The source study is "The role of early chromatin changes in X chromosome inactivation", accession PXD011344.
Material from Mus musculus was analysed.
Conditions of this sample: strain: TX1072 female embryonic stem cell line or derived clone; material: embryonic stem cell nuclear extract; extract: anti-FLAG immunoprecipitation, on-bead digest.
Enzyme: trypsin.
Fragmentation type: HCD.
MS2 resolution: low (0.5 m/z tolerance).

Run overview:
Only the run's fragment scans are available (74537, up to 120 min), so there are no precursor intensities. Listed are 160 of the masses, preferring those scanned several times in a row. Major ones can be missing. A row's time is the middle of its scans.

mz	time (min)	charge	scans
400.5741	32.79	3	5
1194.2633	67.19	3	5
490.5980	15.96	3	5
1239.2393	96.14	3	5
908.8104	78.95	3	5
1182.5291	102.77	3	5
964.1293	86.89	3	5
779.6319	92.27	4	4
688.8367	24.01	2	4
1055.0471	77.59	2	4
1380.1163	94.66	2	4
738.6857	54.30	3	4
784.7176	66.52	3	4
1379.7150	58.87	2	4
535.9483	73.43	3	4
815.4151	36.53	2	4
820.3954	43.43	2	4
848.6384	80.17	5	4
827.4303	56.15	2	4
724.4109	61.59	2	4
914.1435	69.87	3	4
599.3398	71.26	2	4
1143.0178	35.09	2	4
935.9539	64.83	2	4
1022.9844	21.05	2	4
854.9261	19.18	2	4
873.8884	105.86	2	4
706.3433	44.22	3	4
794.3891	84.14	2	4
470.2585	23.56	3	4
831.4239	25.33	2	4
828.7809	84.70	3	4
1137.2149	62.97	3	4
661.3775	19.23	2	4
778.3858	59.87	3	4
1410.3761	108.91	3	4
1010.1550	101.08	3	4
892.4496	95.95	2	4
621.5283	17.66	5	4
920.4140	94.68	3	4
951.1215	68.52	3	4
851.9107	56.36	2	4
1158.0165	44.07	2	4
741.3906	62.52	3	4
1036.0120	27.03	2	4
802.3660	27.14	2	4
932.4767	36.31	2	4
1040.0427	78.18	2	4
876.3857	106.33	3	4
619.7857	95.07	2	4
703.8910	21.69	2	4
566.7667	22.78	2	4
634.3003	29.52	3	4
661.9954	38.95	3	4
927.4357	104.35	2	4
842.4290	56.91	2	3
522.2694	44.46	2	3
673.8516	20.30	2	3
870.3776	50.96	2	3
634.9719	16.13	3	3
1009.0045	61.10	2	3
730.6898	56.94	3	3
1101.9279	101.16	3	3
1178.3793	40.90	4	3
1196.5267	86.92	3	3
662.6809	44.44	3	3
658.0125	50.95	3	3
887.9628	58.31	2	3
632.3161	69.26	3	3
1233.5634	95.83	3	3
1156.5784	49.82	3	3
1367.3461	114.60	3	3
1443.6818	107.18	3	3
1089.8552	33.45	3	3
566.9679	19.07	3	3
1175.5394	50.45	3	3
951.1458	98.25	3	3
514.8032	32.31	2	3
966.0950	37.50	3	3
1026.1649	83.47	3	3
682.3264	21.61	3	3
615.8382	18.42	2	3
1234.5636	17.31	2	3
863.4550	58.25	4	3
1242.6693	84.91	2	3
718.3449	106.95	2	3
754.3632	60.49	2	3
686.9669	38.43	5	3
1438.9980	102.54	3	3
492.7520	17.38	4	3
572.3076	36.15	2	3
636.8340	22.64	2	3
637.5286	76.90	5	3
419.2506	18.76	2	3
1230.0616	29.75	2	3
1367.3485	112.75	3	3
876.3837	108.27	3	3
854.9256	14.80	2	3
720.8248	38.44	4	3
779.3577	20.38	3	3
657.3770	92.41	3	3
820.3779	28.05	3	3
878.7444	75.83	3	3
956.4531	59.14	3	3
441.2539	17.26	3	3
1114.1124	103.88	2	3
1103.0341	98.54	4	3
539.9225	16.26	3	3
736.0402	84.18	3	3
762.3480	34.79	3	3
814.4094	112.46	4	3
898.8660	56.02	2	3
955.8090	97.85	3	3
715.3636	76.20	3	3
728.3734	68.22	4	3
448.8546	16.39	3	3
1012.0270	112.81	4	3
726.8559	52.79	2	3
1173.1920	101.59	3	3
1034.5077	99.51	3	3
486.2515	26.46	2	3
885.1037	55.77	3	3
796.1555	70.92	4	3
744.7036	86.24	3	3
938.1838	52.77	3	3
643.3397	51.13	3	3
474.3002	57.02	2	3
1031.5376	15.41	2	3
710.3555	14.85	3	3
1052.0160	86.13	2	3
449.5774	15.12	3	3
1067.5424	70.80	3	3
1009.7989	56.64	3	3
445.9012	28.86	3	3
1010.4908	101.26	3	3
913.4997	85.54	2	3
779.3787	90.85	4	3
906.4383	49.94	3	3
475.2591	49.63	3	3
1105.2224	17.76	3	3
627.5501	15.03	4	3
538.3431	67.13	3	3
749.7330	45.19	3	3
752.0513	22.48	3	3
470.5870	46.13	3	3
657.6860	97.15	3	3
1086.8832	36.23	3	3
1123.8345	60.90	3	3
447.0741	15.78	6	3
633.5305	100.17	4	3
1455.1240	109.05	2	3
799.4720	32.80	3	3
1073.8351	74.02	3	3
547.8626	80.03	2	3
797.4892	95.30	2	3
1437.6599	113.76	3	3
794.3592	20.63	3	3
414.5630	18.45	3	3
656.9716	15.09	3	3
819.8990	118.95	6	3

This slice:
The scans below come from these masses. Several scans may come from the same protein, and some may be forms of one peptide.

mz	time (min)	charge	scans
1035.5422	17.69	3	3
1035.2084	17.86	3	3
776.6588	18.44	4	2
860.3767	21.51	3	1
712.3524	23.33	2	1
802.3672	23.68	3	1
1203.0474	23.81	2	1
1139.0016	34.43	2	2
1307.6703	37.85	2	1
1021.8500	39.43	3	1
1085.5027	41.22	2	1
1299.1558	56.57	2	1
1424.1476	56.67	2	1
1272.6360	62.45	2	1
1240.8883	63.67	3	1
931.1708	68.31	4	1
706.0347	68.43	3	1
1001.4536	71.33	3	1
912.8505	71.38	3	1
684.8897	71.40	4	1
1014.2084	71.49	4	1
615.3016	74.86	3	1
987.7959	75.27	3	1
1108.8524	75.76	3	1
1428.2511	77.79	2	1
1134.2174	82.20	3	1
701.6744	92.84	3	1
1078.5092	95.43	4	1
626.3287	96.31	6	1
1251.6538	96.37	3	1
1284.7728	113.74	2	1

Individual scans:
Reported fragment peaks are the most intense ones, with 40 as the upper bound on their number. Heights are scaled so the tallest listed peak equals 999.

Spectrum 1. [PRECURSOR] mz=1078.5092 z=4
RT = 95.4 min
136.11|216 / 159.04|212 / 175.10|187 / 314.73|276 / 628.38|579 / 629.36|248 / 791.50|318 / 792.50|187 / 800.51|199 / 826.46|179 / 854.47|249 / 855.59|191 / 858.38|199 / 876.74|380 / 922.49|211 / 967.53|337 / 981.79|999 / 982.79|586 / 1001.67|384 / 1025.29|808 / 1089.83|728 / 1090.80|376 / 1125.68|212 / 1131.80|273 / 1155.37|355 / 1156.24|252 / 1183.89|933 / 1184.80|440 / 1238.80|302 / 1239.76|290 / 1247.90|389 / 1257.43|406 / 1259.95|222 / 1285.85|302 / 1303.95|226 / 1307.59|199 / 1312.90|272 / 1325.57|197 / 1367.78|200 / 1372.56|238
Interpreted peaks: 136.11 is imm. Y; 159.04 is imm. W; 175.10 is y1; 826.46 is a8 or y22-H2O 3+; 854.47 is b8; 876.74 is y15 2+; 967.53 is b9; 981.79 is y17 2+; 1001.67 is b17 2+; 1025.29 is y18 2+; 1089.83 is y19 2+; 1131.80 is b19 2+; 1155.37 is y20 2+; 1183.89 is y21 2+; 1247.90 is y22 2+; 1257.43 is y32 3+; 1307.59 is b34 3+; 1367.78 is y24-H2O 2+ or y35 3+; 1372.56 is b12
Best candidate: IPQDSIAEIYNQWEEQGMESPLPAEDDNAIREHLCIR at M+1
Confidence: tentative, 50%
Other candidates: IPQDSIAEIYNQWEEQGMESPLPAEDDN[Deamidated]AIREHLCIR (speculative, 20%); IPQDSIAEIYNQWEEQ[Deamidated]GMESPLPAEDDNAIREHLCIR (speculative, 5%)
From: Nuclear pore complex protein Nup107 (Nup107, Q8BH74), if the peptide is right

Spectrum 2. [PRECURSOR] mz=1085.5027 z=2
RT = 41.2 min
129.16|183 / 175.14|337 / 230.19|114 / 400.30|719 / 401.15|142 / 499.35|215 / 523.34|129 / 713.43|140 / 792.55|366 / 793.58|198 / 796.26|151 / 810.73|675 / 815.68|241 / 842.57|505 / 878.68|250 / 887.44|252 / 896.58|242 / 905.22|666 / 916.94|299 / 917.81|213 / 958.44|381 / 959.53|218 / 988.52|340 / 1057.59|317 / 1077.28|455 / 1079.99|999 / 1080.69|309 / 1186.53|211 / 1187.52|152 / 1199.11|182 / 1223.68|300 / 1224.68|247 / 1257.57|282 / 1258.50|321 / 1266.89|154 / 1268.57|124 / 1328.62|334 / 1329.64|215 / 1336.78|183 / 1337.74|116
Interpreted peaks: 175.14 is y1; 713.43 is y6; 842.57 is b9; 887.44 is y8; 896.58 is b10-NH3; 958.44 is y9; 959.53 is y9 M+1; 1057.59 is y10; 1186.53 is y11; 1187.52 is y11 M+1; 1257.57 is y12; 1328.62 is y13; 1329.64 is y13 M+1
Best candidate: AATQGNGELAAEVASSNGYTCR
Confidence: good, 90%
From: SUN domain-containing protein 1 (Sun1, Q9D666)

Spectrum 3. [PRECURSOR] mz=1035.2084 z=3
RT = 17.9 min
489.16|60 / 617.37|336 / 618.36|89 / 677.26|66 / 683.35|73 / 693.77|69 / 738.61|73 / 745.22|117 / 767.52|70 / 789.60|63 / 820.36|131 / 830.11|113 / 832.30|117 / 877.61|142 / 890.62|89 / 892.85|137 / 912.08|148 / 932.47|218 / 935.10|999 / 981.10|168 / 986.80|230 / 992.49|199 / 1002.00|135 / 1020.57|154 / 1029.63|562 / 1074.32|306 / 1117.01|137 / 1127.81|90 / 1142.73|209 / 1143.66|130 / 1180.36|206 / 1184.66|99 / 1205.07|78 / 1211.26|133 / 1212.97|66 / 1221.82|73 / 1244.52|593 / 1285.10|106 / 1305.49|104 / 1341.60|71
Interpreted peaks: 617.37 is y5; 618.36 is y5 M+1; 683.35 is b6; 693.77 is b12 2+; 745.22 is y6; 820.36 is b7; 830.11 is b21 3+; 877.61 is b15 2+; 912.08 is b16-H2O 2+; 932.47 is b24 3+; 935.10 is y23 3+; 986.80 is b25 3+; 1029.63 is p-H2O 3+; 1074.32 is y18 2+; 1142.73 is y19 2+; 1180.36 is b20 2+; 1211.26 is y20 2+; 1244.52 is b21 2+; 1285.10 is y21 2+; 1341.60 is b23 2+
Best candidate: TSLPHFHHPETTRPDSNIYKKPPIYK
Confidence: good, 90%
From: Dematin (Dmtn, Q9WV69)

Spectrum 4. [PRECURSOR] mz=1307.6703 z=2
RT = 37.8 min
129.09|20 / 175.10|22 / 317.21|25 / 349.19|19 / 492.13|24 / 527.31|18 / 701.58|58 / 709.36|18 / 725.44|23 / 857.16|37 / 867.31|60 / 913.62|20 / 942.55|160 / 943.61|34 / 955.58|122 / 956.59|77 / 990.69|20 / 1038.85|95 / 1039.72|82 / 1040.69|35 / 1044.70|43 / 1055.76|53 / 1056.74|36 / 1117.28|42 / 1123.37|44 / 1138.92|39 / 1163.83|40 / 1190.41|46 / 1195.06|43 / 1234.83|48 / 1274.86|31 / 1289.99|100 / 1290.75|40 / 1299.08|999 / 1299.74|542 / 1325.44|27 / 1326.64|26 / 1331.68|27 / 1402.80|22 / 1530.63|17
Interpreted peaks: 129.09 is y1-H2O; 317.21 is y3; 527.31 is b5; 701.58 is y7; 867.31 is b9; 942.55 is y10; 943.61 is y10 M+1; 1044.70 is y22 2+; 1138.92 is y24 2+; 1195.06 is y25 2+; 1299.08 is p-H2O 2+
Best candidate: QPLTSPGSVSSSRDSSVPGSPSSIVAK
Confidence: good, 90%
From: Dematin (Dmtn, Q9WV69)

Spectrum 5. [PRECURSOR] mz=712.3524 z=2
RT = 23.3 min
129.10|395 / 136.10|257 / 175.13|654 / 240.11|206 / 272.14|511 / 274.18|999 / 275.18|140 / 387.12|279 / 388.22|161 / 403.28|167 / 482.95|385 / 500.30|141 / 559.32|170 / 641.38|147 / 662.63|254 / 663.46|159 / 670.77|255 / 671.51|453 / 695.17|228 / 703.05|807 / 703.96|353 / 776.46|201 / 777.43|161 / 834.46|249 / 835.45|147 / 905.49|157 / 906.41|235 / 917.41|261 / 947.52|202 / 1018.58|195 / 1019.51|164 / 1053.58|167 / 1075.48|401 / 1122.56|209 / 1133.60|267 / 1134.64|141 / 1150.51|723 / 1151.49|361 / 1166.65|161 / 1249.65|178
Interpreted peaks: 136.10 is imm. Y; 175.13 is y1; 274.18 is y2; 403.28 is y3; 482.95 is y7 2+; 559.32 is y4; 641.38 is y10 2+; 703.05 is p-H2O 2+; 834.46 is y6-NH3; 835.45 is y6-NH3 M+1; 947.52 is y7-NH3; 1122.56 is a10; 1133.60 is y9-NH3; 1134.64 is y9-NH3 M+1; 1150.51 is y9 or b10; 1249.65 is b11
Best candidate: AAMGELYEREVR
Confidence: firm, 99%
From: Neurofilament heavy polypeptide (Nefh, P19246)

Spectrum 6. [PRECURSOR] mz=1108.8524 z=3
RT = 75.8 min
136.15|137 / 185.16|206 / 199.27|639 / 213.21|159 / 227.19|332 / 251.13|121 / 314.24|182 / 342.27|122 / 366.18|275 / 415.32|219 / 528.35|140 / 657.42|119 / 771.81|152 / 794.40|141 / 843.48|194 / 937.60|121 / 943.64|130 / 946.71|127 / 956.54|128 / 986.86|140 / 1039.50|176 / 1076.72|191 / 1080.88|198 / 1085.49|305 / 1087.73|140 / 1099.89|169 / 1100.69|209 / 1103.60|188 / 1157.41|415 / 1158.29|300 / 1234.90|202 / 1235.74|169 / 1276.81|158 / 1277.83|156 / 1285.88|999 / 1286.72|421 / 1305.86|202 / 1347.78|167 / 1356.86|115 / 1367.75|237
Interpreted peaks: 136.15 is imm. Y; 199.27 is a2; 227.19 is b2; 314.24 is b3; 415.32 is y3; 528.35 is y4; 657.42 is y5; 843.48 is y6; 956.54 is y7; 1085.49 is y8; 1276.81 is y22-H2O 2+; 1285.88 is y22 2+
Best candidate: LISYDYPSAVQSQTGEQDEQELWELHMK
Confidence: good, 90%
From: Centriole and centriolar satellite protein OFD1 (Ofd1, Q80Z25)

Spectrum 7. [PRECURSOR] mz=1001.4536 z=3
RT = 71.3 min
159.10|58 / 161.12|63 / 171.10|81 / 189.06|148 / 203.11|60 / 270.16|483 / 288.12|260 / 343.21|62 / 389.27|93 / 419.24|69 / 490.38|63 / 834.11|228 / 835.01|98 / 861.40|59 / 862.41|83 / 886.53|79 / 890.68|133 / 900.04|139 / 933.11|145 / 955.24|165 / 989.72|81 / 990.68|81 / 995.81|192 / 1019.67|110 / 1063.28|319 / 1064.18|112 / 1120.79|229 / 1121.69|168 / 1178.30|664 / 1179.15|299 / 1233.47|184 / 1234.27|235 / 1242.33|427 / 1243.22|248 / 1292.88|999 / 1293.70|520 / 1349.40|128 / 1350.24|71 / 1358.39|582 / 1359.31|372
Interpreted peaks: 159.10 is imm. W; 161.12 is a2; 171.10 is b2-H2O; 189.06 is b2; 270.16 is b3-H2O; 288.12 is b3; 389.27 is y3; 419.24 is b4; 490.38 is y4; 834.11 is y13 2+; 862.41 is y21 3+; 890.68 is y14 2+; 955.24 is y15 2+; 995.81 is p-H2O 3+; 1019.67 is y16 2+; 1063.28 is y17 2+; 1120.79 is y18 2+; 1178.30 is y19 2+; 1233.47 is y20-H2O 2+ or y20-NH3 2+; 1242.33 is y20 2+; 1292.88 is y21 2+; 1349.40 is y22-H2O 2+ or y22-NH3 2+; 1358.39 is y22 2+
Best candidate: TSVMTQDDSEELPREYMEANWTLEK
Confidence: firm, 99%
From: Nuclear pore complex protein Nup107 (Nup107, Q8BH74)

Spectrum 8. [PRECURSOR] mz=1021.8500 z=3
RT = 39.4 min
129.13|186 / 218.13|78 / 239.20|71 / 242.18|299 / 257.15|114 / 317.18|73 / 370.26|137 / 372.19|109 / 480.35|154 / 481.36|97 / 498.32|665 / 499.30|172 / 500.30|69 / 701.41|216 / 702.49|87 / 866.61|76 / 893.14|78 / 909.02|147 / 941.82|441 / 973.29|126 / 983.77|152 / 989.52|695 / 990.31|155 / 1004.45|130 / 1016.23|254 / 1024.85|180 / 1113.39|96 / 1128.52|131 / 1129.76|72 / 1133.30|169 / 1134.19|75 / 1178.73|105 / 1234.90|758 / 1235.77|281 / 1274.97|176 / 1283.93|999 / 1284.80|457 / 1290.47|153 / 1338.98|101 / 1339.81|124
Interpreted peaks: 129.13 is y1-H2O; 218.13 is y2; 242.18 is b2; 317.18 is y3; 370.26 is b3; 480.35 is b4-H2O; 498.32 is b4; 499.30 is b4 M+1; 701.41 is y7; 702.49 is y7 M+1; 941.82 is y28 3+; 973.29 is b29 3+; 989.52 is p-H3PO4 3+; 1004.45 is y10-H2O; 1016.23 is p-H2O 3+; 1128.52 is y23 2+; 1133.30 is b23-H3PO4 2+; 1178.73 is y24 2+; 1234.90 is y25 2+ or y26-H3PO4 2+; 1283.93 is y26 2+
Best candidate: LQKQPLTSPGSVSSSRDSSVPGS[Phospho]PSSIVAK
Confidence: tentative, 40%
Other candidates: LQKQPLTS[Phospho]PGSVSSSRDSSVPGSPSSIVAK (speculative, 10%); LQKQPLTSPGSVS[Phospho]SSRDSSVPGSPSSIVAK (speculative, 5%); LQKQPLTSPGS[Phospho]VSSSRDSSVPGSPSSIVAK (speculative, 5%)
From: Dematin (Dmtn, Q9WV69), if the peptide is right

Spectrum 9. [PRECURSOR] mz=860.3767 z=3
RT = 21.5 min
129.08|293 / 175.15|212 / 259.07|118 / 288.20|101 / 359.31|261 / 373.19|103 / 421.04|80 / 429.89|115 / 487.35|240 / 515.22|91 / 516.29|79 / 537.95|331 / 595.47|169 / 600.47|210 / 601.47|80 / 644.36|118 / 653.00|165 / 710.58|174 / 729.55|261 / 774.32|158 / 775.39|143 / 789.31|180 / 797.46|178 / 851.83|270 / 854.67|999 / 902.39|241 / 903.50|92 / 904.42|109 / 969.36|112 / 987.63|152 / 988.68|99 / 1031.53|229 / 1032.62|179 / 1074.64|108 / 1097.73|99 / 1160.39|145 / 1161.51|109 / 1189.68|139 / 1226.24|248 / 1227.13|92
Interpreted peaks: 129.08 is b3 2+; 175.15 is y1; 288.20 is y2; 359.31 is y3; 421.04 is y7-H2O 2+; 429.89 is y7 2+ or y11-H2O 3+; 487.35 is y4; 515.22 is b5; 537.95 is y9 2+; 595.47 is y10 2+; 600.47 is y5; 601.47 is y5 M+1; 644.36 is b6; 653.00 is y11 2+; 710.58 is y12 2+; 729.55 is y6; 854.67 is p-H2O 3+; 902.39 is b8; 903.50 is b8 M+1; 987.63 is y8; 988.68 is y8 M+1; 1031.53 is b9; 1032.62 is b9 M+1; 1074.64 is y9; 1097.73 is y18 2+; 1160.39 is b10; 1161.51 is b10 M+1; 1189.68 is y10; 1226.24 is y21 2+
Best candidate: KGAEEEEEEEDDDSEEEIKAIR
Confidence: firm, 99%
From: Dematin (Dmtn, Q9WV69)

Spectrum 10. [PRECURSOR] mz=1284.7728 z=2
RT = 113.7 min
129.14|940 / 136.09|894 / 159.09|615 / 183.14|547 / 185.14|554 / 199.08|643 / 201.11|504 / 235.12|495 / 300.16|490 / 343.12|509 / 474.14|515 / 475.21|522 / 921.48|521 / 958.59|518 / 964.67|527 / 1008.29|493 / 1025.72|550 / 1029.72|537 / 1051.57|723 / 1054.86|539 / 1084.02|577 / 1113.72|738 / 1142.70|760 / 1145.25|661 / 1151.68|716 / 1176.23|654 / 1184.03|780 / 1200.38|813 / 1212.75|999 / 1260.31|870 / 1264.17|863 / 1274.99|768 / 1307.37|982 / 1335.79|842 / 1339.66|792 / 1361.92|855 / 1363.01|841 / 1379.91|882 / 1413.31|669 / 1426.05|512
Interpreted peaks: none
Best candidate: none found

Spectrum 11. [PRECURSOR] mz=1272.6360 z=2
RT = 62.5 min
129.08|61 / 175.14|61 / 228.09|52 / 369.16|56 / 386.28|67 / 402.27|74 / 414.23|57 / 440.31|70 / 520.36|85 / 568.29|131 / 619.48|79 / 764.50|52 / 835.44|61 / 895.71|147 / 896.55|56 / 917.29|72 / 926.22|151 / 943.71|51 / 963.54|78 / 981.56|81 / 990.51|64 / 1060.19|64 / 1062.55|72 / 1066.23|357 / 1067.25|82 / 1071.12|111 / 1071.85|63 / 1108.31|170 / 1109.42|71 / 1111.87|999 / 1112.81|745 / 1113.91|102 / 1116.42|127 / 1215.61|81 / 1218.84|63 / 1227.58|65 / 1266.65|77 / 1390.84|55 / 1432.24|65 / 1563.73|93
Interpreted peaks: 129.08 is y1-H2O; 228.09 is b3; 386.28 is a5; 402.27 is y4-NH3; 414.23 is b5; 520.36 is y5; 619.48 is y6; 764.50 is b9-H2O; 835.44 is b10-H2O; 963.54 is b11-H2O; 981.56 is b11; 1062.55 is y11; 1066.23 is y22 2+; 1266.65 is y13; 1563.73 is y16
Best candidate: GIGSVPASLAQPEATCGASEVVTSGQK
Confidence: good, 90%
From: Centrosomal protein of 120 kDa (Cep120, Q7TSG1)

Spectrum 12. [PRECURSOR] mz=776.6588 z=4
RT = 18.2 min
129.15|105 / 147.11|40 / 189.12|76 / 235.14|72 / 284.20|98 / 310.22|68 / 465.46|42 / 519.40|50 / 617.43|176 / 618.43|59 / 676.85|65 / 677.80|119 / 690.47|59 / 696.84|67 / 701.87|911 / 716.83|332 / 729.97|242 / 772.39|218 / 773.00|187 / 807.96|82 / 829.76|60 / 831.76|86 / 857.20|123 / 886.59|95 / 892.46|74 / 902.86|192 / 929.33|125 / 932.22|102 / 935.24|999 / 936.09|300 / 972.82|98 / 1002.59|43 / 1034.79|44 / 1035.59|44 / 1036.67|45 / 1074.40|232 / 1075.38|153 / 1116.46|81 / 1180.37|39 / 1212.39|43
Same neutral mass as scan 3, at another charge and at about the same time. Recurring here: scan 3's b20 2+, b24 3+, y5, y18 2+ and y23 3+.
Interpreted peaks: 129.15 is y1-H2O; 147.11 is y1; 189.12 is b2; 284.20 is b3-H2O; 310.22 is y2; 617.43 is y5; 618.43 is y5 M+1; 716.83 is y18 3+; 772.39 is p-H2O 4+; 773.00 is y13-H2O 2+; 807.96 is y20 3+; 857.20 is y21 3+; 902.86 is y22 3+; 932.22 is b24 3+; 935.24 is y23 3+; 972.82 is y24 3+; 1034.79 is b18 2+; 1036.67 is y8; 1074.40 is y18 2+; 1116.46 is b19 2+; 1180.37 is b20 2+
Best candidate: TSLPHFHHPETTRPDSNIYKKPPIYK
Confidence: good, 90%
From: Dematin (Dmtn, Q9WV69)

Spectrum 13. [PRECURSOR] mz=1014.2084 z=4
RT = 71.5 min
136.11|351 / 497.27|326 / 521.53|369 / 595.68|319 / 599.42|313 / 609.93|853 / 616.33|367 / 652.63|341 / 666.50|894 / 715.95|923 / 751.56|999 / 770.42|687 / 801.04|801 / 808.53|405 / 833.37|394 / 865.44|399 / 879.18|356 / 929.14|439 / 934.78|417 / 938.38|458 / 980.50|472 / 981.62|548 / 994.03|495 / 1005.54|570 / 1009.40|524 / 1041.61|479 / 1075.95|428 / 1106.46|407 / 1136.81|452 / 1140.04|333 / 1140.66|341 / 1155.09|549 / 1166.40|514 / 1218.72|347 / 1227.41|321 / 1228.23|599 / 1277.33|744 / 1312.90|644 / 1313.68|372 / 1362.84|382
Interpreted peaks: 136.11 is imm. Y; 497.27 is b4-H2O or y4-NH3; 521.53 is b9 2+; 616.33 is b5; 938.38 is b8; 994.03 is y18 2+; 1041.61 is b9; 1075.95 is y19 2+; 1140.66 is b10
Best candidate: LHTYTPPQCVPEN[Deamidated]TGYTYALSSSYSSDALDFETEHK at M+1
Confidence: tentative, 40%
Other candidates: LHTYTPPQCVPENTGYTYALSSSYSSDALDFETEHK at M+2 (speculative, 20%)
From: SUN domain-containing protein 1 (Sun1, Q9D666), if the peptide is right

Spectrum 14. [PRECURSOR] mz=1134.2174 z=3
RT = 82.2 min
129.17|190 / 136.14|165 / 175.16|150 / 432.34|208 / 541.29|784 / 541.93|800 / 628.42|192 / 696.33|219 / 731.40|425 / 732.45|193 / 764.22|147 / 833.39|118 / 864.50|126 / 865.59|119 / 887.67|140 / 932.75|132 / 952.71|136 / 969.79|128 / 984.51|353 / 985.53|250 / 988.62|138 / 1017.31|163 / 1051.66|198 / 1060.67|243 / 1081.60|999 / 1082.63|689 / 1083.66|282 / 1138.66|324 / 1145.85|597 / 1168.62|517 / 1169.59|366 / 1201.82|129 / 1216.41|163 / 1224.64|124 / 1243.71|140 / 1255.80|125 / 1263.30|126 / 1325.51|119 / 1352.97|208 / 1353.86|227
Interpreted peaks: 136.14 is imm. Y; 175.16 is y1; 432.34 is y4; 541.29 is y11 2+; 696.33 is b7; 731.40 is y7; 732.45 is y7 M+1; 984.51 is y10; 985.53 is y10 M+1; 1081.60 is y11; 1082.63 is y11 M+1; 1168.62 is y12; 1169.59 is y12 M+1; 1352.97 is y26 2+
Best candidate: YSDGGTDPALTRPEMPTLESLSPPGVPSDGISR at M+1
Confidence: speculative, 35%
From: NUAK family SNF1-like kinase 1 (Nuak1, Q641K5), if the peptide is right

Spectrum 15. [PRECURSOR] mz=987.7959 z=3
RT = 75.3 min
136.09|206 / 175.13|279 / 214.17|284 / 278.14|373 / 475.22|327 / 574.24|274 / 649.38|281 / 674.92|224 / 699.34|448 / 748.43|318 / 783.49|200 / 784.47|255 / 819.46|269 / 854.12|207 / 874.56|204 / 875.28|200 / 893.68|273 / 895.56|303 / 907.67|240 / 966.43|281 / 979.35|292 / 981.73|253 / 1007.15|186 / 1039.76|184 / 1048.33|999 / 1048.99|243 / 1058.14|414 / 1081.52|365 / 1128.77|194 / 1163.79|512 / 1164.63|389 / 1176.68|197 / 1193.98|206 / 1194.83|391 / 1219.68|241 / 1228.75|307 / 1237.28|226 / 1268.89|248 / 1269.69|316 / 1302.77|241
Interpreted peaks: 175.13 is y1; 649.38 is y6; 674.92 is y13 2+; 748.43 is y7; 819.46 is y8; 875.28 is b8-NH3 or b17-H2O 2+; 966.43 is y9; 979.35 is y19 2+; 981.73 is p-H2O 3+; 1081.52 is y10; 1128.77 is y22 2+; 1163.79 is y23 2+; 1176.68 is y11-H2O; 1194.83 is y11; 1219.68 is y24-H2O 2+; 1228.75 is y24 2+
Best candidate: TEQFEAEGLHPAGDMPGIDFAVATQSSR
Confidence: good, 90%
From: Centriole and centriolar satellite protein OFD1 (Ofd1, Q80Z25)

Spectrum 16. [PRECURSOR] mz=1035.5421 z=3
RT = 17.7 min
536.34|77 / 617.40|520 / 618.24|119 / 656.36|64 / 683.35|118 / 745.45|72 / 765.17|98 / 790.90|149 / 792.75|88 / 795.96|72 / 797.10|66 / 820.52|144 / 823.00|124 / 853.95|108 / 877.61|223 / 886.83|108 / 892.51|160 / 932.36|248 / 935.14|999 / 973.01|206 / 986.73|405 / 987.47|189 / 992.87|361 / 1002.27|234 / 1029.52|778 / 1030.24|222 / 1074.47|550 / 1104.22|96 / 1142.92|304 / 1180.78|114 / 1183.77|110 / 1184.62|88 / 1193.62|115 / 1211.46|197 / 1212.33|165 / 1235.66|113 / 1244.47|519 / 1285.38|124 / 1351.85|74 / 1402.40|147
Against scan 12, the neutral mass is about 1.00 Da heavier. Recurring here: that scan's b20 2+, y5, y18 2+, y23 3+ and y24 3+.
Interpreted peaks: 536.34 is b5; 617.40 is y5; 618.24 is y5 M+1; 683.35 is b6; 745.45 is y6; 820.52 is b7; 877.61 is b15 2+; 935.14 is y23 3+; 973.01 is y24 3+; 1002.27 is y25 3+; 1029.52 is p-H2O 3+; 1074.47 is y18 2+; 1142.92 is y19 2+; 1180.78 is b20 2+; 1183.77 is b10; 1184.62 is b10 M+1; 1211.46 is y20 2+; 1235.66 is b21-H2O 2+; 1244.47 is b21 2+; 1285.38 is y21 2+; 1351.85 is y11; 1402.40 is y23 2+
Best candidate: TSLPHFHHPETTRPDSN[Deamidated]IYKKPPIYK
Confidence: fair, 70%
Other candidates: TSLPHFHHPETTRPDSNIYKKPPIYK at M+1 (speculative, 5%)
From: Dematin (Dmtn, Q9WV69), if the peptide is right

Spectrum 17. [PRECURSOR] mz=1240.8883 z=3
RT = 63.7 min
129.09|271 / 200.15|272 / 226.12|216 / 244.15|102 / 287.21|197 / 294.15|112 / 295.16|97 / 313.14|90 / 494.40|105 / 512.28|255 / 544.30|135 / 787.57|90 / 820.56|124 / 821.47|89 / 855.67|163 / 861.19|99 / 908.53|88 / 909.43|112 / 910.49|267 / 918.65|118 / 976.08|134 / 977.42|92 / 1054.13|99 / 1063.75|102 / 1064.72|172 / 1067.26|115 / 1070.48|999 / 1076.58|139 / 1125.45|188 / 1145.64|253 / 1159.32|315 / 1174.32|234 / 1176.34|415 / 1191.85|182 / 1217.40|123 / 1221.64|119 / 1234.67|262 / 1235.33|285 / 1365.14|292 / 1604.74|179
Interpreted peaks: 129.09 is y1-H2O; 200.15 is b2; 287.21 is b3; 294.15 is y2; 494.40 is b5-H2O; 512.28 is b5; 544.30 is y4; 787.57 is b14 2+ or b8-H2O; 861.19 is b15 2+ or b23 3+; 909.43 is b16-H2O 2+; 918.65 is b16 2+; 976.08 is b17 2+; 1063.75 is b10; 1067.26 is b19-H2O 2+; 1070.48 is y27 3+; 1125.45 is b20 2+; 1145.64 is y29 3+; 1217.40 is y31 3+
Best candidate: AKSPQPPVEEEDEHFDDTVVCLDTYNCDLHFK
Confidence: good, 90%
From: Heterogeneous nuclear ribonucleoprotein U (Hnrnpu, Q8VEK3)

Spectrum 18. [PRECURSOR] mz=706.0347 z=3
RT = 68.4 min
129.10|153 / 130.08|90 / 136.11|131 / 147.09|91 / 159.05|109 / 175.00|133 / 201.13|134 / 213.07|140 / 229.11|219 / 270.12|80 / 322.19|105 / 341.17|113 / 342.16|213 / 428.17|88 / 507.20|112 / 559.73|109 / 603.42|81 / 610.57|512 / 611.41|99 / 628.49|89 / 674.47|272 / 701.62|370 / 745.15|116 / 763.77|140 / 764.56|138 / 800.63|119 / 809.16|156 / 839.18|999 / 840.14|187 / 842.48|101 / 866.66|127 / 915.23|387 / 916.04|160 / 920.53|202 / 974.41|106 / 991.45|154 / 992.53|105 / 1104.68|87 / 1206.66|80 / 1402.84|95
Interpreted peaks: 147.09 is a2; 175.00 is y1 or b2; 270.12 is b3-H2O; 322.19 is y2; 507.20 is b10 2+; 603.42 is y11 2+; 610.57 is y17 3+; 628.49 is b6; 701.62 is y13 2+; 745.15 is y14 2+; 809.16 is y15 2+; 839.18 is b17-H2O 2+; 866.66 is y16 2+; 915.23 is y17 2+; 920.53 is y8; 974.41 is y9-NH3; 991.45 is y9; 992.53 is y9 M+1; 1104.68 is y10
Best candidate: SSLPDQSPVTLASGHFAVFR
Confidence: firm, 99%
From: Transmembrane protein 131 (Tmem131, O70472)

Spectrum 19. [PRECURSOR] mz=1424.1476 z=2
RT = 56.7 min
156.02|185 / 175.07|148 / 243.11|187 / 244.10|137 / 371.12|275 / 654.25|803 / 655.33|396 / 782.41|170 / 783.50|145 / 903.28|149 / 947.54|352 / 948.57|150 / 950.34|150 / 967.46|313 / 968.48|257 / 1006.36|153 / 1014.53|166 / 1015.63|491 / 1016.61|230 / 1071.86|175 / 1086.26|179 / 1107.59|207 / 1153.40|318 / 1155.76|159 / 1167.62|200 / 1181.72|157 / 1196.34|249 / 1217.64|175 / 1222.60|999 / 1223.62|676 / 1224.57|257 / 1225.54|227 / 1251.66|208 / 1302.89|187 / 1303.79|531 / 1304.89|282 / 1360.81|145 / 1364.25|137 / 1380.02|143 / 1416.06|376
Interpreted peaks: 156.02 is y1; 243.11 is b2; 371.12 is y3; 654.25 is y5; 655.33 is y5 M+1; 782.41 is y6; 903.28 is b8-NH3; 950.34 is y8-NH3; 967.46 is y8; 1153.40 is y9; 1416.06 is p-NH3 2+
Best candidate: NQSQGYNQWQQGQFWGQKPWSQH
Confidence: good, 90%
From: Heterogeneous nuclear ribonucleoprotein U (Hnrnpu, Q8VEK3)

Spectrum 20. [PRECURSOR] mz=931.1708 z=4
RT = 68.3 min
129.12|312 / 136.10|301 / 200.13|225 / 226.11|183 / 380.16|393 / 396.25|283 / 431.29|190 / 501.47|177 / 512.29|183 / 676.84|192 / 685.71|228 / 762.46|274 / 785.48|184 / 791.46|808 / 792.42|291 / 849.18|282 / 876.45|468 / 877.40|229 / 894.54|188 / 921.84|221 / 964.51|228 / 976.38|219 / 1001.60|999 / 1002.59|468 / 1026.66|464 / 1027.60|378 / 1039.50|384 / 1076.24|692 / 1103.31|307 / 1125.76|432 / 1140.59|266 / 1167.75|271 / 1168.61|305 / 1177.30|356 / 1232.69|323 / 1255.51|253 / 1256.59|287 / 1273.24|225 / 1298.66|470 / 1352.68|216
Interpreted peaks: 129.12 is y1-H2O; 136.10 is imm. Y; 200.13 is b2; 431.29 is y3; 512.29 is b5; 762.46 is y6; 876.45 is y7; 877.40 is y7 M+1; 976.38 is b17 2+; 1026.66 is b18 2+; 1039.50 is y8; 1076.24 is b19 2+; 1125.76 is b20 2+; 1140.59 is y9; 1177.30 is b21 2+; 1255.51 is y10
Best candidate: AKSPQPPVEEEDEHFDDTVVCLDTYNCDLHFK at M+1
Confidence: good, 90%
From: Heterogeneous nuclear ribonucleoprotein U (Hnrnpu, Q8VEK3)

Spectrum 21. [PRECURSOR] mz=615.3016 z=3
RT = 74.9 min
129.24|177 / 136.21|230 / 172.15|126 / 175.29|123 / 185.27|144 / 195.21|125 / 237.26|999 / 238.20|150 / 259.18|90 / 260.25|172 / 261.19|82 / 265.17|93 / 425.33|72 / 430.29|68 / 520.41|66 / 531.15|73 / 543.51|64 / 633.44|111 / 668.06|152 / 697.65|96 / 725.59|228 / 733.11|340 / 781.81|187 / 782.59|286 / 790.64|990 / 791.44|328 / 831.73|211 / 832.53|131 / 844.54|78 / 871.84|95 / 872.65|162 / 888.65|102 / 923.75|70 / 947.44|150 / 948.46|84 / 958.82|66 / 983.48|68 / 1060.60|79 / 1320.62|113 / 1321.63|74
Interpreted peaks: 129.24 is y1-H2O; 136.21 is imm. Y; 195.21 is y3 2+; 237.26 is a2; 260.25 is y2; 265.17 is b2; 520.41 is y4; 633.44 is y5; 697.65 is y12 2+; 733.11 is y13 2+; 790.64 is y14 2+; 844.54 is y7-NH3; 871.84 is y15 2+; 983.48 is b9
Best candidate: TYDAGRDGFIDLMELK
Confidence: firm, 99%
From: EF-hand domain-containing protein D1 (Efhd1, Q9D4J1)

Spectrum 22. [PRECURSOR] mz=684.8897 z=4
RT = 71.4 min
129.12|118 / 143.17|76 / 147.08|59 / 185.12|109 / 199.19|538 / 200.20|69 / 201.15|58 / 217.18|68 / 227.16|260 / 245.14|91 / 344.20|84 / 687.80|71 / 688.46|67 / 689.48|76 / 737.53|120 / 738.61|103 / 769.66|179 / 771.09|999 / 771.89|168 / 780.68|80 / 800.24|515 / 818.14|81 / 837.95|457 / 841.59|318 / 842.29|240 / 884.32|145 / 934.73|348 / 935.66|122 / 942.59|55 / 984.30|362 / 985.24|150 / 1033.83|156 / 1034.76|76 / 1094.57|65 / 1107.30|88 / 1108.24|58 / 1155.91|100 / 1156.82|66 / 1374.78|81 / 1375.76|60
Interpreted peaks: 129.12 is y1-H2O; 147.08 is y1; 199.19 is a2; 227.16 is b2; 687.80 is y12 2+; 689.48 is y18 3+; 769.66 is y13 2+; 771.09 is y20 3+; 780.68 is b14 2+; 800.24 is y21 3+; 837.95 is y22 3+; 841.59 is a8; 884.32 is y15 2+; 934.73 is y16 2+; 942.59 is a9; 984.30 is y17 2+; 1033.83 is y18 2+; 1107.30 is y19 2+; 1155.91 is y20 2+; 1374.78 is y12; 1375.76 is y12 M+1
Best candidate: IILSPFVVTTKYPTFQDRPVSSLK
Confidence: firm, 99%
From: SH3 domain-binding protein 4 (Sh3bp4, Q921I6)

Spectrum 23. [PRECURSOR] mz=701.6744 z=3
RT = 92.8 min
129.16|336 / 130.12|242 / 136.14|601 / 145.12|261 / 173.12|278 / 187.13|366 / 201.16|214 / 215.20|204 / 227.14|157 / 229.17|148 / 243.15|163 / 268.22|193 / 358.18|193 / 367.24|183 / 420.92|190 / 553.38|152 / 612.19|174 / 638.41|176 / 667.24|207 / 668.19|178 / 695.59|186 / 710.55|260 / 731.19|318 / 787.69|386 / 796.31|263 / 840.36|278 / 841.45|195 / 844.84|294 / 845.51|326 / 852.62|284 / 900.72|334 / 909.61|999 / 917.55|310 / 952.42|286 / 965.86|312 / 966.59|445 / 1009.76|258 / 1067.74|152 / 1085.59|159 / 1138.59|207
Interpreted peaks: 129.16 is y1-H2O; 136.14 is imm. Y; 145.12 is a2; 173.12 is b2; 268.22 is b3-H2O; 367.24 is y3; 553.38 is y4; 638.41 is y9 2+; 667.24 is y5; 695.59 is y10 2+; 731.19 is y11 2+; 787.69 is y12 2+; 844.84 is y13 2+; 909.61 is y14 2+; 952.42 is y7; 965.86 is y15 2+; 1138.59 is y8
Best candidate: ATIEDIANHWWVNWGYK
Confidence: firm, 99%
From: NUAK family SNF1-like kinase 1 (Nuak1, Q641K5)

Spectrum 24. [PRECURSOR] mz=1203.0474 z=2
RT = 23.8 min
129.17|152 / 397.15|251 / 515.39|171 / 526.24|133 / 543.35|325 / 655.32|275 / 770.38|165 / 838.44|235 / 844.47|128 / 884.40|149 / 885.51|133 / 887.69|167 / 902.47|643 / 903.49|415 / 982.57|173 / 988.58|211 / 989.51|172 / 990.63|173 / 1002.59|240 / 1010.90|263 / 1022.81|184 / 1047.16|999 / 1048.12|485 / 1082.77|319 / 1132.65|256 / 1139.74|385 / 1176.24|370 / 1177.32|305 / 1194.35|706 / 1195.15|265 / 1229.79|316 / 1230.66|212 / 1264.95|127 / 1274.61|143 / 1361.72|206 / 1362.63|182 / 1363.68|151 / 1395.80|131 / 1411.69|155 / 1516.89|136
Interpreted peaks: 129.17 is y1-H2O; 397.15 is y3; 515.39 is a5; 526.24 is y4; 543.35 is b5; 655.32 is y5; 770.38 is y6; 887.69 is b8; 988.58 is y18 2+; 1002.59 is b9; 1082.77 is y20 2+; 1194.35 is p-H2O 2+; 1274.61 is y12
Best candidate: KLMGIKSEDEAGCSSVDEESYK
Confidence: firm, 99%
From: Arginine/serine-rich coiled-coil protein 2 (Rsrc2, A2RTL5)

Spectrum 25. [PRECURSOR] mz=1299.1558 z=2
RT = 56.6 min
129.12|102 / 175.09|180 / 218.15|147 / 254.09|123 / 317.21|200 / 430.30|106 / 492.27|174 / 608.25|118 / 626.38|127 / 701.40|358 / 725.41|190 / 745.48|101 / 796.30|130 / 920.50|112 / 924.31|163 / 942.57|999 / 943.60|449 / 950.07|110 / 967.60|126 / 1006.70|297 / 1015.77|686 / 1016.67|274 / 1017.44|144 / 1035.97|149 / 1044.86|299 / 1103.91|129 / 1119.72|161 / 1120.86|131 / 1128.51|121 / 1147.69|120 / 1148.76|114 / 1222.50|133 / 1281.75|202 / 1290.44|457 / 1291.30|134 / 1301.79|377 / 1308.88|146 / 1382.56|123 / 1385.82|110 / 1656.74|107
Relative to scan 4, this peptide measures about 17.03 Da lighter. Shared peaks include scan 4's y3, y7, y10 and y22 2+.
Interpreted peaks: 129.12 is y1-H2O; 218.15 is y2; 317.21 is y3; 430.30 is y4; 492.27 is b5-H2O; 608.25 is y13 2+; 701.40 is y7; 920.50 is b10-NH3; 924.31 is y19 2+; 942.57 is y10; 943.60 is y10 M+1; 967.60 is y20 2+; 1044.86 is y22 2+; 1128.51 is y12; 1290.44 is p-H2O 2+; 1382.56 is b14
Best candidate: [Gln->pyro-Glu]-QPLTSPGSVSSSRDSSVPGSPSSIVAK
Confidence: good, 90%
From: Dematin (Dmtn, Q9WV69)

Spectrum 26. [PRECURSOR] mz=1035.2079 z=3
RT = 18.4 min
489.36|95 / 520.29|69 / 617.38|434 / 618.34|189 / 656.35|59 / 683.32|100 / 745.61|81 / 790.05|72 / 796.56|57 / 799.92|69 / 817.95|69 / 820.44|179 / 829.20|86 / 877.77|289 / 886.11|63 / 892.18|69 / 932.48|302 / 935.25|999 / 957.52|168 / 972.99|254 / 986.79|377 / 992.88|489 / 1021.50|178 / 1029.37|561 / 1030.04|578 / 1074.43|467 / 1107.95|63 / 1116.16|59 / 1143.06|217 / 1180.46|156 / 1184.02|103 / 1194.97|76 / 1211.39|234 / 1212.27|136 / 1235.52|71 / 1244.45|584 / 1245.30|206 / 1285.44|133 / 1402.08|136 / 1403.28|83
The same precursor as scan 3. Shared peaks include scan 3's b24 3+, b25 3+, y5, y6, y18 2+, y19 2+, y20 2+ and y23 3+.
Interpreted peaks: 520.29 is y4; 617.38 is y5; 618.34 is y5 M+1; 683.32 is b6; 745.61 is y6; 820.44 is b7; 877.77 is b15 2+; 932.48 is b24 3+; 935.25 is y23 3+; 957.52 is b8; 986.79 is b25 3+; 1029.37 is p-H2O 3+; 1074.43 is y18 2+; 1116.16 is b19 2+; 1143.06 is y19 2+; 1180.46 is b20 2+; 1211.39 is y20 2+; 1244.45 is b21 2+; 1402.08 is y23 2+
Best candidate: TSLPHFHHPETTRPDSNIYKKPPIYK
Confidence: good, 90%
From: Dematin (Dmtn, Q9WV69)

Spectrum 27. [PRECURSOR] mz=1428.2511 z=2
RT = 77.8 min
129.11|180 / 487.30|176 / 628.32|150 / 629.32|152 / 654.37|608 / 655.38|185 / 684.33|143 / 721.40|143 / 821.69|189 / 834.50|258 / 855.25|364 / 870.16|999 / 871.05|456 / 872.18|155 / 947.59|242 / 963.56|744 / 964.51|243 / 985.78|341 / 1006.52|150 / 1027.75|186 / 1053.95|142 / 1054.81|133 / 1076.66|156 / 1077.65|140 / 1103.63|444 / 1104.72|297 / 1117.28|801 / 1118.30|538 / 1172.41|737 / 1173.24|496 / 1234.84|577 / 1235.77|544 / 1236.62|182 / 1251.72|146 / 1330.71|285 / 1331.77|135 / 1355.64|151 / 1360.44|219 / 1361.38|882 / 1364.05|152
Interpreted peaks: 129.11 is y1-H2O; 654.37 is y6; 655.38 is y6 M+1; 721.40 is b6; 834.50 is b7; 947.59 is b8; 963.56 is y9; 964.51 is y9 M+1; 1076.66 is b9; 1330.71 is y13; 1331.77 is y13 M+1
Best candidate: HLIEDLIIESSKFPAAQPPDPNQPAK
Confidence: good, 90%
From: Dematin (Dmtn, Q9WV69)

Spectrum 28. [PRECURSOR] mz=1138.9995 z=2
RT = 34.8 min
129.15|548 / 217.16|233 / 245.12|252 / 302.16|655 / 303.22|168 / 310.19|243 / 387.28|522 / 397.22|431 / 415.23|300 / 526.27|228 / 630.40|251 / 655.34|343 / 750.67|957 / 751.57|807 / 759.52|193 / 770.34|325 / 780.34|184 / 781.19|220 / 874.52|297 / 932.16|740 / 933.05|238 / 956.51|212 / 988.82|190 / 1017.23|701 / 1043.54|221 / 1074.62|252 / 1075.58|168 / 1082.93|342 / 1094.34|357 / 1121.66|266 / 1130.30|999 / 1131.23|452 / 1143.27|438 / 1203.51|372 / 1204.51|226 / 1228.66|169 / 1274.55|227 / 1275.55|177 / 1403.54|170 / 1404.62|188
Relative to scan 24, the neutral mass is about 128.10 Da lighter. Recurring here: scan 24's y3, y4, y5, y6, y12, y18 2+ and y20 2+. Shifted by that mass: that scan's b5 to 415.23 (b4 here), b8 to 759.52 (b7 here), b9 to 874.52 (b8 here).
Interpreted peaks: 129.15 is y1-H2O; 217.16 is a2; 245.12 is b2; 302.16 is b3; 310.19 is y2; 387.28 is a4; 397.22 is y3; 415.23 is b4; 526.27 is y4; 630.40 is b6; 655.34 is y5; 759.52 is b7; 770.34 is y6; 874.52 is b8; 932.16 is y17 2+; 956.51 is y8; 988.82 is y18 2+; 1017.23 is y19 2+; 1043.54 is y9; 1074.62 is b10; 1075.58 is b10 M+1; 1082.93 is y20 2+; 1130.30 is p-H2O 2+; 1203.51 is y11; 1204.51 is y11 M+1; 1274.55 is y12; 1275.55 is y12 M+1; 1403.54 is y13
Best candidate: LMGIKSEDEAGCSSVDEESYK
Confidence: firm, 99%
From: Arginine/serine-rich coiled-coil protein 2 (Rsrc2, A2RTL5)

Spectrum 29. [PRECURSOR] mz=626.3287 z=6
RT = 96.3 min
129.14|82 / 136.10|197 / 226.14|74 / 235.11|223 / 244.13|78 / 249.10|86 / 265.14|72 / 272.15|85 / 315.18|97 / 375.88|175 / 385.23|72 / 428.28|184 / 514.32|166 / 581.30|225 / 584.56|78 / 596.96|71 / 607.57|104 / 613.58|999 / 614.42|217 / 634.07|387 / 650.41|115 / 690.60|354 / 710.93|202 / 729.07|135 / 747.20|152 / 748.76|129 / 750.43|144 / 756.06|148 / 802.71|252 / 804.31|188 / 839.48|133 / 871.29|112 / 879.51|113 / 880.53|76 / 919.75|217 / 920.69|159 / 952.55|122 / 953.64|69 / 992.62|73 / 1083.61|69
Interpreted peaks: 136.10 is imm. Y; 226.14 is b2-H2O; 244.13 is b2; 272.15 is y2; 315.18 is b3; 375.88 is y6 2+; 385.23 is y3; 428.28 is b4; 514.32 is y4; 596.96 is y10 2+; 613.58 is y15 3+ or y5; 634.07 is b11 2+; 690.60 is b12 2+; 710.93 is y17 3+; 729.07 is y12 2+; 748.76 is y18 3+; 750.43 is y6; 756.06 is b13 2+; 802.71 is y13 2+; 879.51 is y7; 919.75 is y15 2+; 952.55 is y23 3+; 992.62 is y8
Best candidate: DKAILDIERPDLMIYEPHFTYSLLEHVELPR
Confidence: firm, 99%
From: Dematin (Dmtn, Q9WV69)

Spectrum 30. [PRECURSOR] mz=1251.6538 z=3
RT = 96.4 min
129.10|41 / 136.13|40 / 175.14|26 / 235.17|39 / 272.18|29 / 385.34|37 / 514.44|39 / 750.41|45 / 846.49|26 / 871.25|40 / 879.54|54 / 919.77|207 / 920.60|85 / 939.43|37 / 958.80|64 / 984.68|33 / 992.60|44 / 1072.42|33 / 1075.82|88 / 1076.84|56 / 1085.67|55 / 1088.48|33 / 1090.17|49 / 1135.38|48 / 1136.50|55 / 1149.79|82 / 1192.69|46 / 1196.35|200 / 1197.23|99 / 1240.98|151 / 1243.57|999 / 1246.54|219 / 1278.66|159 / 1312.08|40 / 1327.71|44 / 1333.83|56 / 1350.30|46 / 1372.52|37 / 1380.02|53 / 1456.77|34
Same neutral mass as scan 29, at another charge and at about the same time. The peaks in common include scan 29's y2, y4, y6, y7, y8 and y15 2+.
Interpreted peaks: 136.13 is imm. Y; 175.14 is y1; 272.18 is y2; 514.44 is y4; 750.41 is y6; 879.54 is y7; 919.77 is y15 2+; 992.60 is y8; 1075.82 is b18 2+; 1192.69 is y10; 1350.30 is y22 2+; 1456.77 is y12
Best candidate: DKAILDIERPDLMIYEPHFTYSLLEHVELPR
Confidence: good, 90%
From: Dematin (Dmtn, Q9WV69)

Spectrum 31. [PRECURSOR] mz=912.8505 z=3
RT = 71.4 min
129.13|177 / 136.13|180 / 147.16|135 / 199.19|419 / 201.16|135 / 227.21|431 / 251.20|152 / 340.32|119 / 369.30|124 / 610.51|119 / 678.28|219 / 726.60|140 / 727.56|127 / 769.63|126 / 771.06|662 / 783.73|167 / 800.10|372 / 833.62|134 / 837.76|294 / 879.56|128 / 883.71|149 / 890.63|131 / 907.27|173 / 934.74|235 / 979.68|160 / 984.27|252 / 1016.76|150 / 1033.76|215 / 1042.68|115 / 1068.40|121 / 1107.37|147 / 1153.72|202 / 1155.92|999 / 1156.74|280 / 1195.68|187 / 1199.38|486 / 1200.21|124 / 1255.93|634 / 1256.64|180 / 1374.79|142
The same neutral mass as scan 22, at another charge and at about the same time. Recurring here: that scan's y16 2+, y17 2+, y18 2+, y19 2+, y20 2+, y20 3+, y21 3+ and y22 3+.
Interpreted peaks: 129.13 is y1-H2O; 136.13 is imm. Y; 147.16 is y1; 199.19 is a2; 227.21 is b2; 340.32 is b3; 769.63 is y13 2+; 771.06 is y20 3+; 800.10 is y21 3+; 833.62 is y14 2+; 837.76 is y22 3+; 907.27 is p-H2O 3+; 934.74 is y16 2+; 984.27 is y17 2+; 1033.76 is y18 2+; 1107.37 is y19 2+; 1155.92 is y20 2+; 1195.68 is b21 2+; 1199.38 is y21 2+; 1255.93 is y22 2+; 1374.79 is y12
Best candidate: IILSPFVVTTKYPTFQDRPVSSLK
Confidence: firm, 99%
From: SH3 domain-binding protein 4 (Sh3bp4, Q921I6)

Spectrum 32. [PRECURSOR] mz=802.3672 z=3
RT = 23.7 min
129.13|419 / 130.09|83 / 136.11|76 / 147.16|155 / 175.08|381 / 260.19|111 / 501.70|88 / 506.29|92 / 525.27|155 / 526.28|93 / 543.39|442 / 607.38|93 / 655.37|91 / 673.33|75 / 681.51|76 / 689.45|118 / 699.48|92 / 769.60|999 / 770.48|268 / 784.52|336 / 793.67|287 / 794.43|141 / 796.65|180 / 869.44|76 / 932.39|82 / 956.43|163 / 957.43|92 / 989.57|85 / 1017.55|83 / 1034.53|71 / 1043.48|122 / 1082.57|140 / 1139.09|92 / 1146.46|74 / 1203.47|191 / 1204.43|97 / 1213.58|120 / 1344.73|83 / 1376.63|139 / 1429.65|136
The same neutral mass as scan 24, at another charge and at about the same time. Shared peaks include that scan's b5, y4, y5 and y20 2+.
Interpreted peaks: 129.13 is y1-H2O; 136.11 is imm. Y; 147.16 is y1; 501.70 is b9 2+; 525.27 is b5-H2O; 526.28 is y4; 543.39 is b5; 655.37 is y5; 699.48 is b20 3+; 796.65 is p-H2O 3+; 869.44 is y7; 956.43 is y8; 957.43 is y8 M+1; 1043.48 is y9; 1082.57 is y20 2+; 1139.09 is y21 2+; 1146.46 is y10; 1203.47 is y11; 1204.43 is y11 M+1; 1344.73 is b13-H2O
Best candidate: KLMGIKSEDEAGCSSVDEESYK
Confidence: firm, 99%
From: Arginine/serine-rich coiled-coil protein 2 (Rsrc2, A2RTL5)

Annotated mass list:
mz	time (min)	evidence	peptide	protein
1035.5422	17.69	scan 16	TSLPHFHHPETTRPDSN[Deamidated]IYKKPPIYK (uncertain)	Dmtn, if the peptide is right
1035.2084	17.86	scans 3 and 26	TSLPHFHHPETTRPDSNIYKKPPIYK	Dmtn
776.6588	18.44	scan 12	TSLPHFHHPETTRPDSNIYKKPPIYK	Dmtn
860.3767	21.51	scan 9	KGAEEEEEEEDDDSEEEIKAIR	Dmtn
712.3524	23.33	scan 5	AAMGELYEREVR	Nefh
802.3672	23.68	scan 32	KLMGIKSEDEAGCSSVDEESYK	Rsrc2
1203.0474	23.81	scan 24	KLMGIKSEDEAGCSSVDEESYK	Rsrc2
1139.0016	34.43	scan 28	LMGIKSEDEAGCSSVDEESYK	Rsrc2
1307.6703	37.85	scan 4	QPLTSPGSVSSSRDSSVPGSPSSIVAK	Dmtn
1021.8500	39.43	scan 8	LQKQPLTSPGSVSSSRDSSVPGS[Phospho]PSSIVAK (only a guess)	Dmtn, if the peptide is right
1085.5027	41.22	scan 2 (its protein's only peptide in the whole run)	AATQGNGELAAEVASSNGYTCR	Sun1 (rests on one peptide)
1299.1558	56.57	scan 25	[Gln->pyro-Glu]-QPLTSPGSVSSSRDSSVPGSPSSIVAK	Dmtn
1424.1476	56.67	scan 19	NQSQGYNQWQQGQFWGQKPWSQH	Hnrnpu
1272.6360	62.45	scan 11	GIGSVPASLAQPEATCGASEVVTSGQK	Cep120
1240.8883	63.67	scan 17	AKSPQPPVEEEDEHFDDTVVCLDTYNCDLHFK	Hnrnpu
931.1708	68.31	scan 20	AKSPQPPVEEEDEHFDDTVVCLDTYNCDLHFK at M+1	Hnrnpu
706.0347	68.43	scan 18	SSLPDQSPVTLASGHFAVFR	Tmem131
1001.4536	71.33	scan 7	TSVMTQDDSEELPREYMEANWTLEK	Nup107
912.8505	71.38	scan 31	IILSPFVVTTKYPTFQDRPVSSLK	Sh3bp4
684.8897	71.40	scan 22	IILSPFVVTTKYPTFQDRPVSSLK	Sh3bp4
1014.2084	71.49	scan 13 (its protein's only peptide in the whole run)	LHTYTPPQCVPEN[Deamidated]TGYTYALSSSYSSDALDFETEHK at M+1 (only a guess)	Sun1, if the peptide is right (rests on one peptide)
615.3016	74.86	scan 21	TYDAGRDGFIDLMELK	Efhd1
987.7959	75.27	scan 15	TEQFEAEGLHPAGDMPGIDFAVATQSSR	Ofd1
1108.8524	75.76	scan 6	LISYDYPSAVQSQTGEQDEQELWELHMK	Ofd1
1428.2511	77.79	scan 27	HLIEDLIIESSKFPAAQPPDPNQPAK	Dmtn
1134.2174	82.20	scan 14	YSDGGTDPALTRPEMPTLESLSPPGVPSDGISR at M+1 (only a guess)	Nuak1, if the peptide is right
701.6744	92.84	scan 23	ATIEDIANHWWVNWGYK	Nuak1
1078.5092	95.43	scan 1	IPQDSIAEIYNQWEEQGMESPLPAEDDNAIREHLCIR at M+1 (only a guess)	Nup107, if the peptide is right
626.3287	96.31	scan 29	DKAILDIERPDLMIYEPHFTYSLLEHVELPR	Dmtn
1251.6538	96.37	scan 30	DKAILDIERPDLMIYEPHFTYSLLEHVELPR	Dmtn
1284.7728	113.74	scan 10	unknown	-

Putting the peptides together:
- Scans 3, 4, 9, 12, 25, 26, 27, 29 and 30: 5 peptides of Dematin (Dmtn, Q9WV69). These scans cover residues 7-33, 50-80, 123-148, 161-186 and 213-234 of its 405 residues. Scans 8 and 16 may belong here too.
- Scans 6 and 15: 2 peptides of Centriole and centriolar satellite protein OFD1 (Ofd1, Q80Z25). These scans cover residues 844-899 of its 1017 residues.
- Scans 17, 19 and 20: 2 peptides of Heterogeneous nuclear ribonucleoprotein U (Hnrnpu, Q8VEK3). These scans cover residues 245-276 and 772-794 of its 800 residues.
- Scans 24, 28 and 32: 2 peptides of Arginine/serine-rich coiled-coil protein 2 (Rsrc2, A2RTL5). These scans cover residues 312-333 of its 376 residues.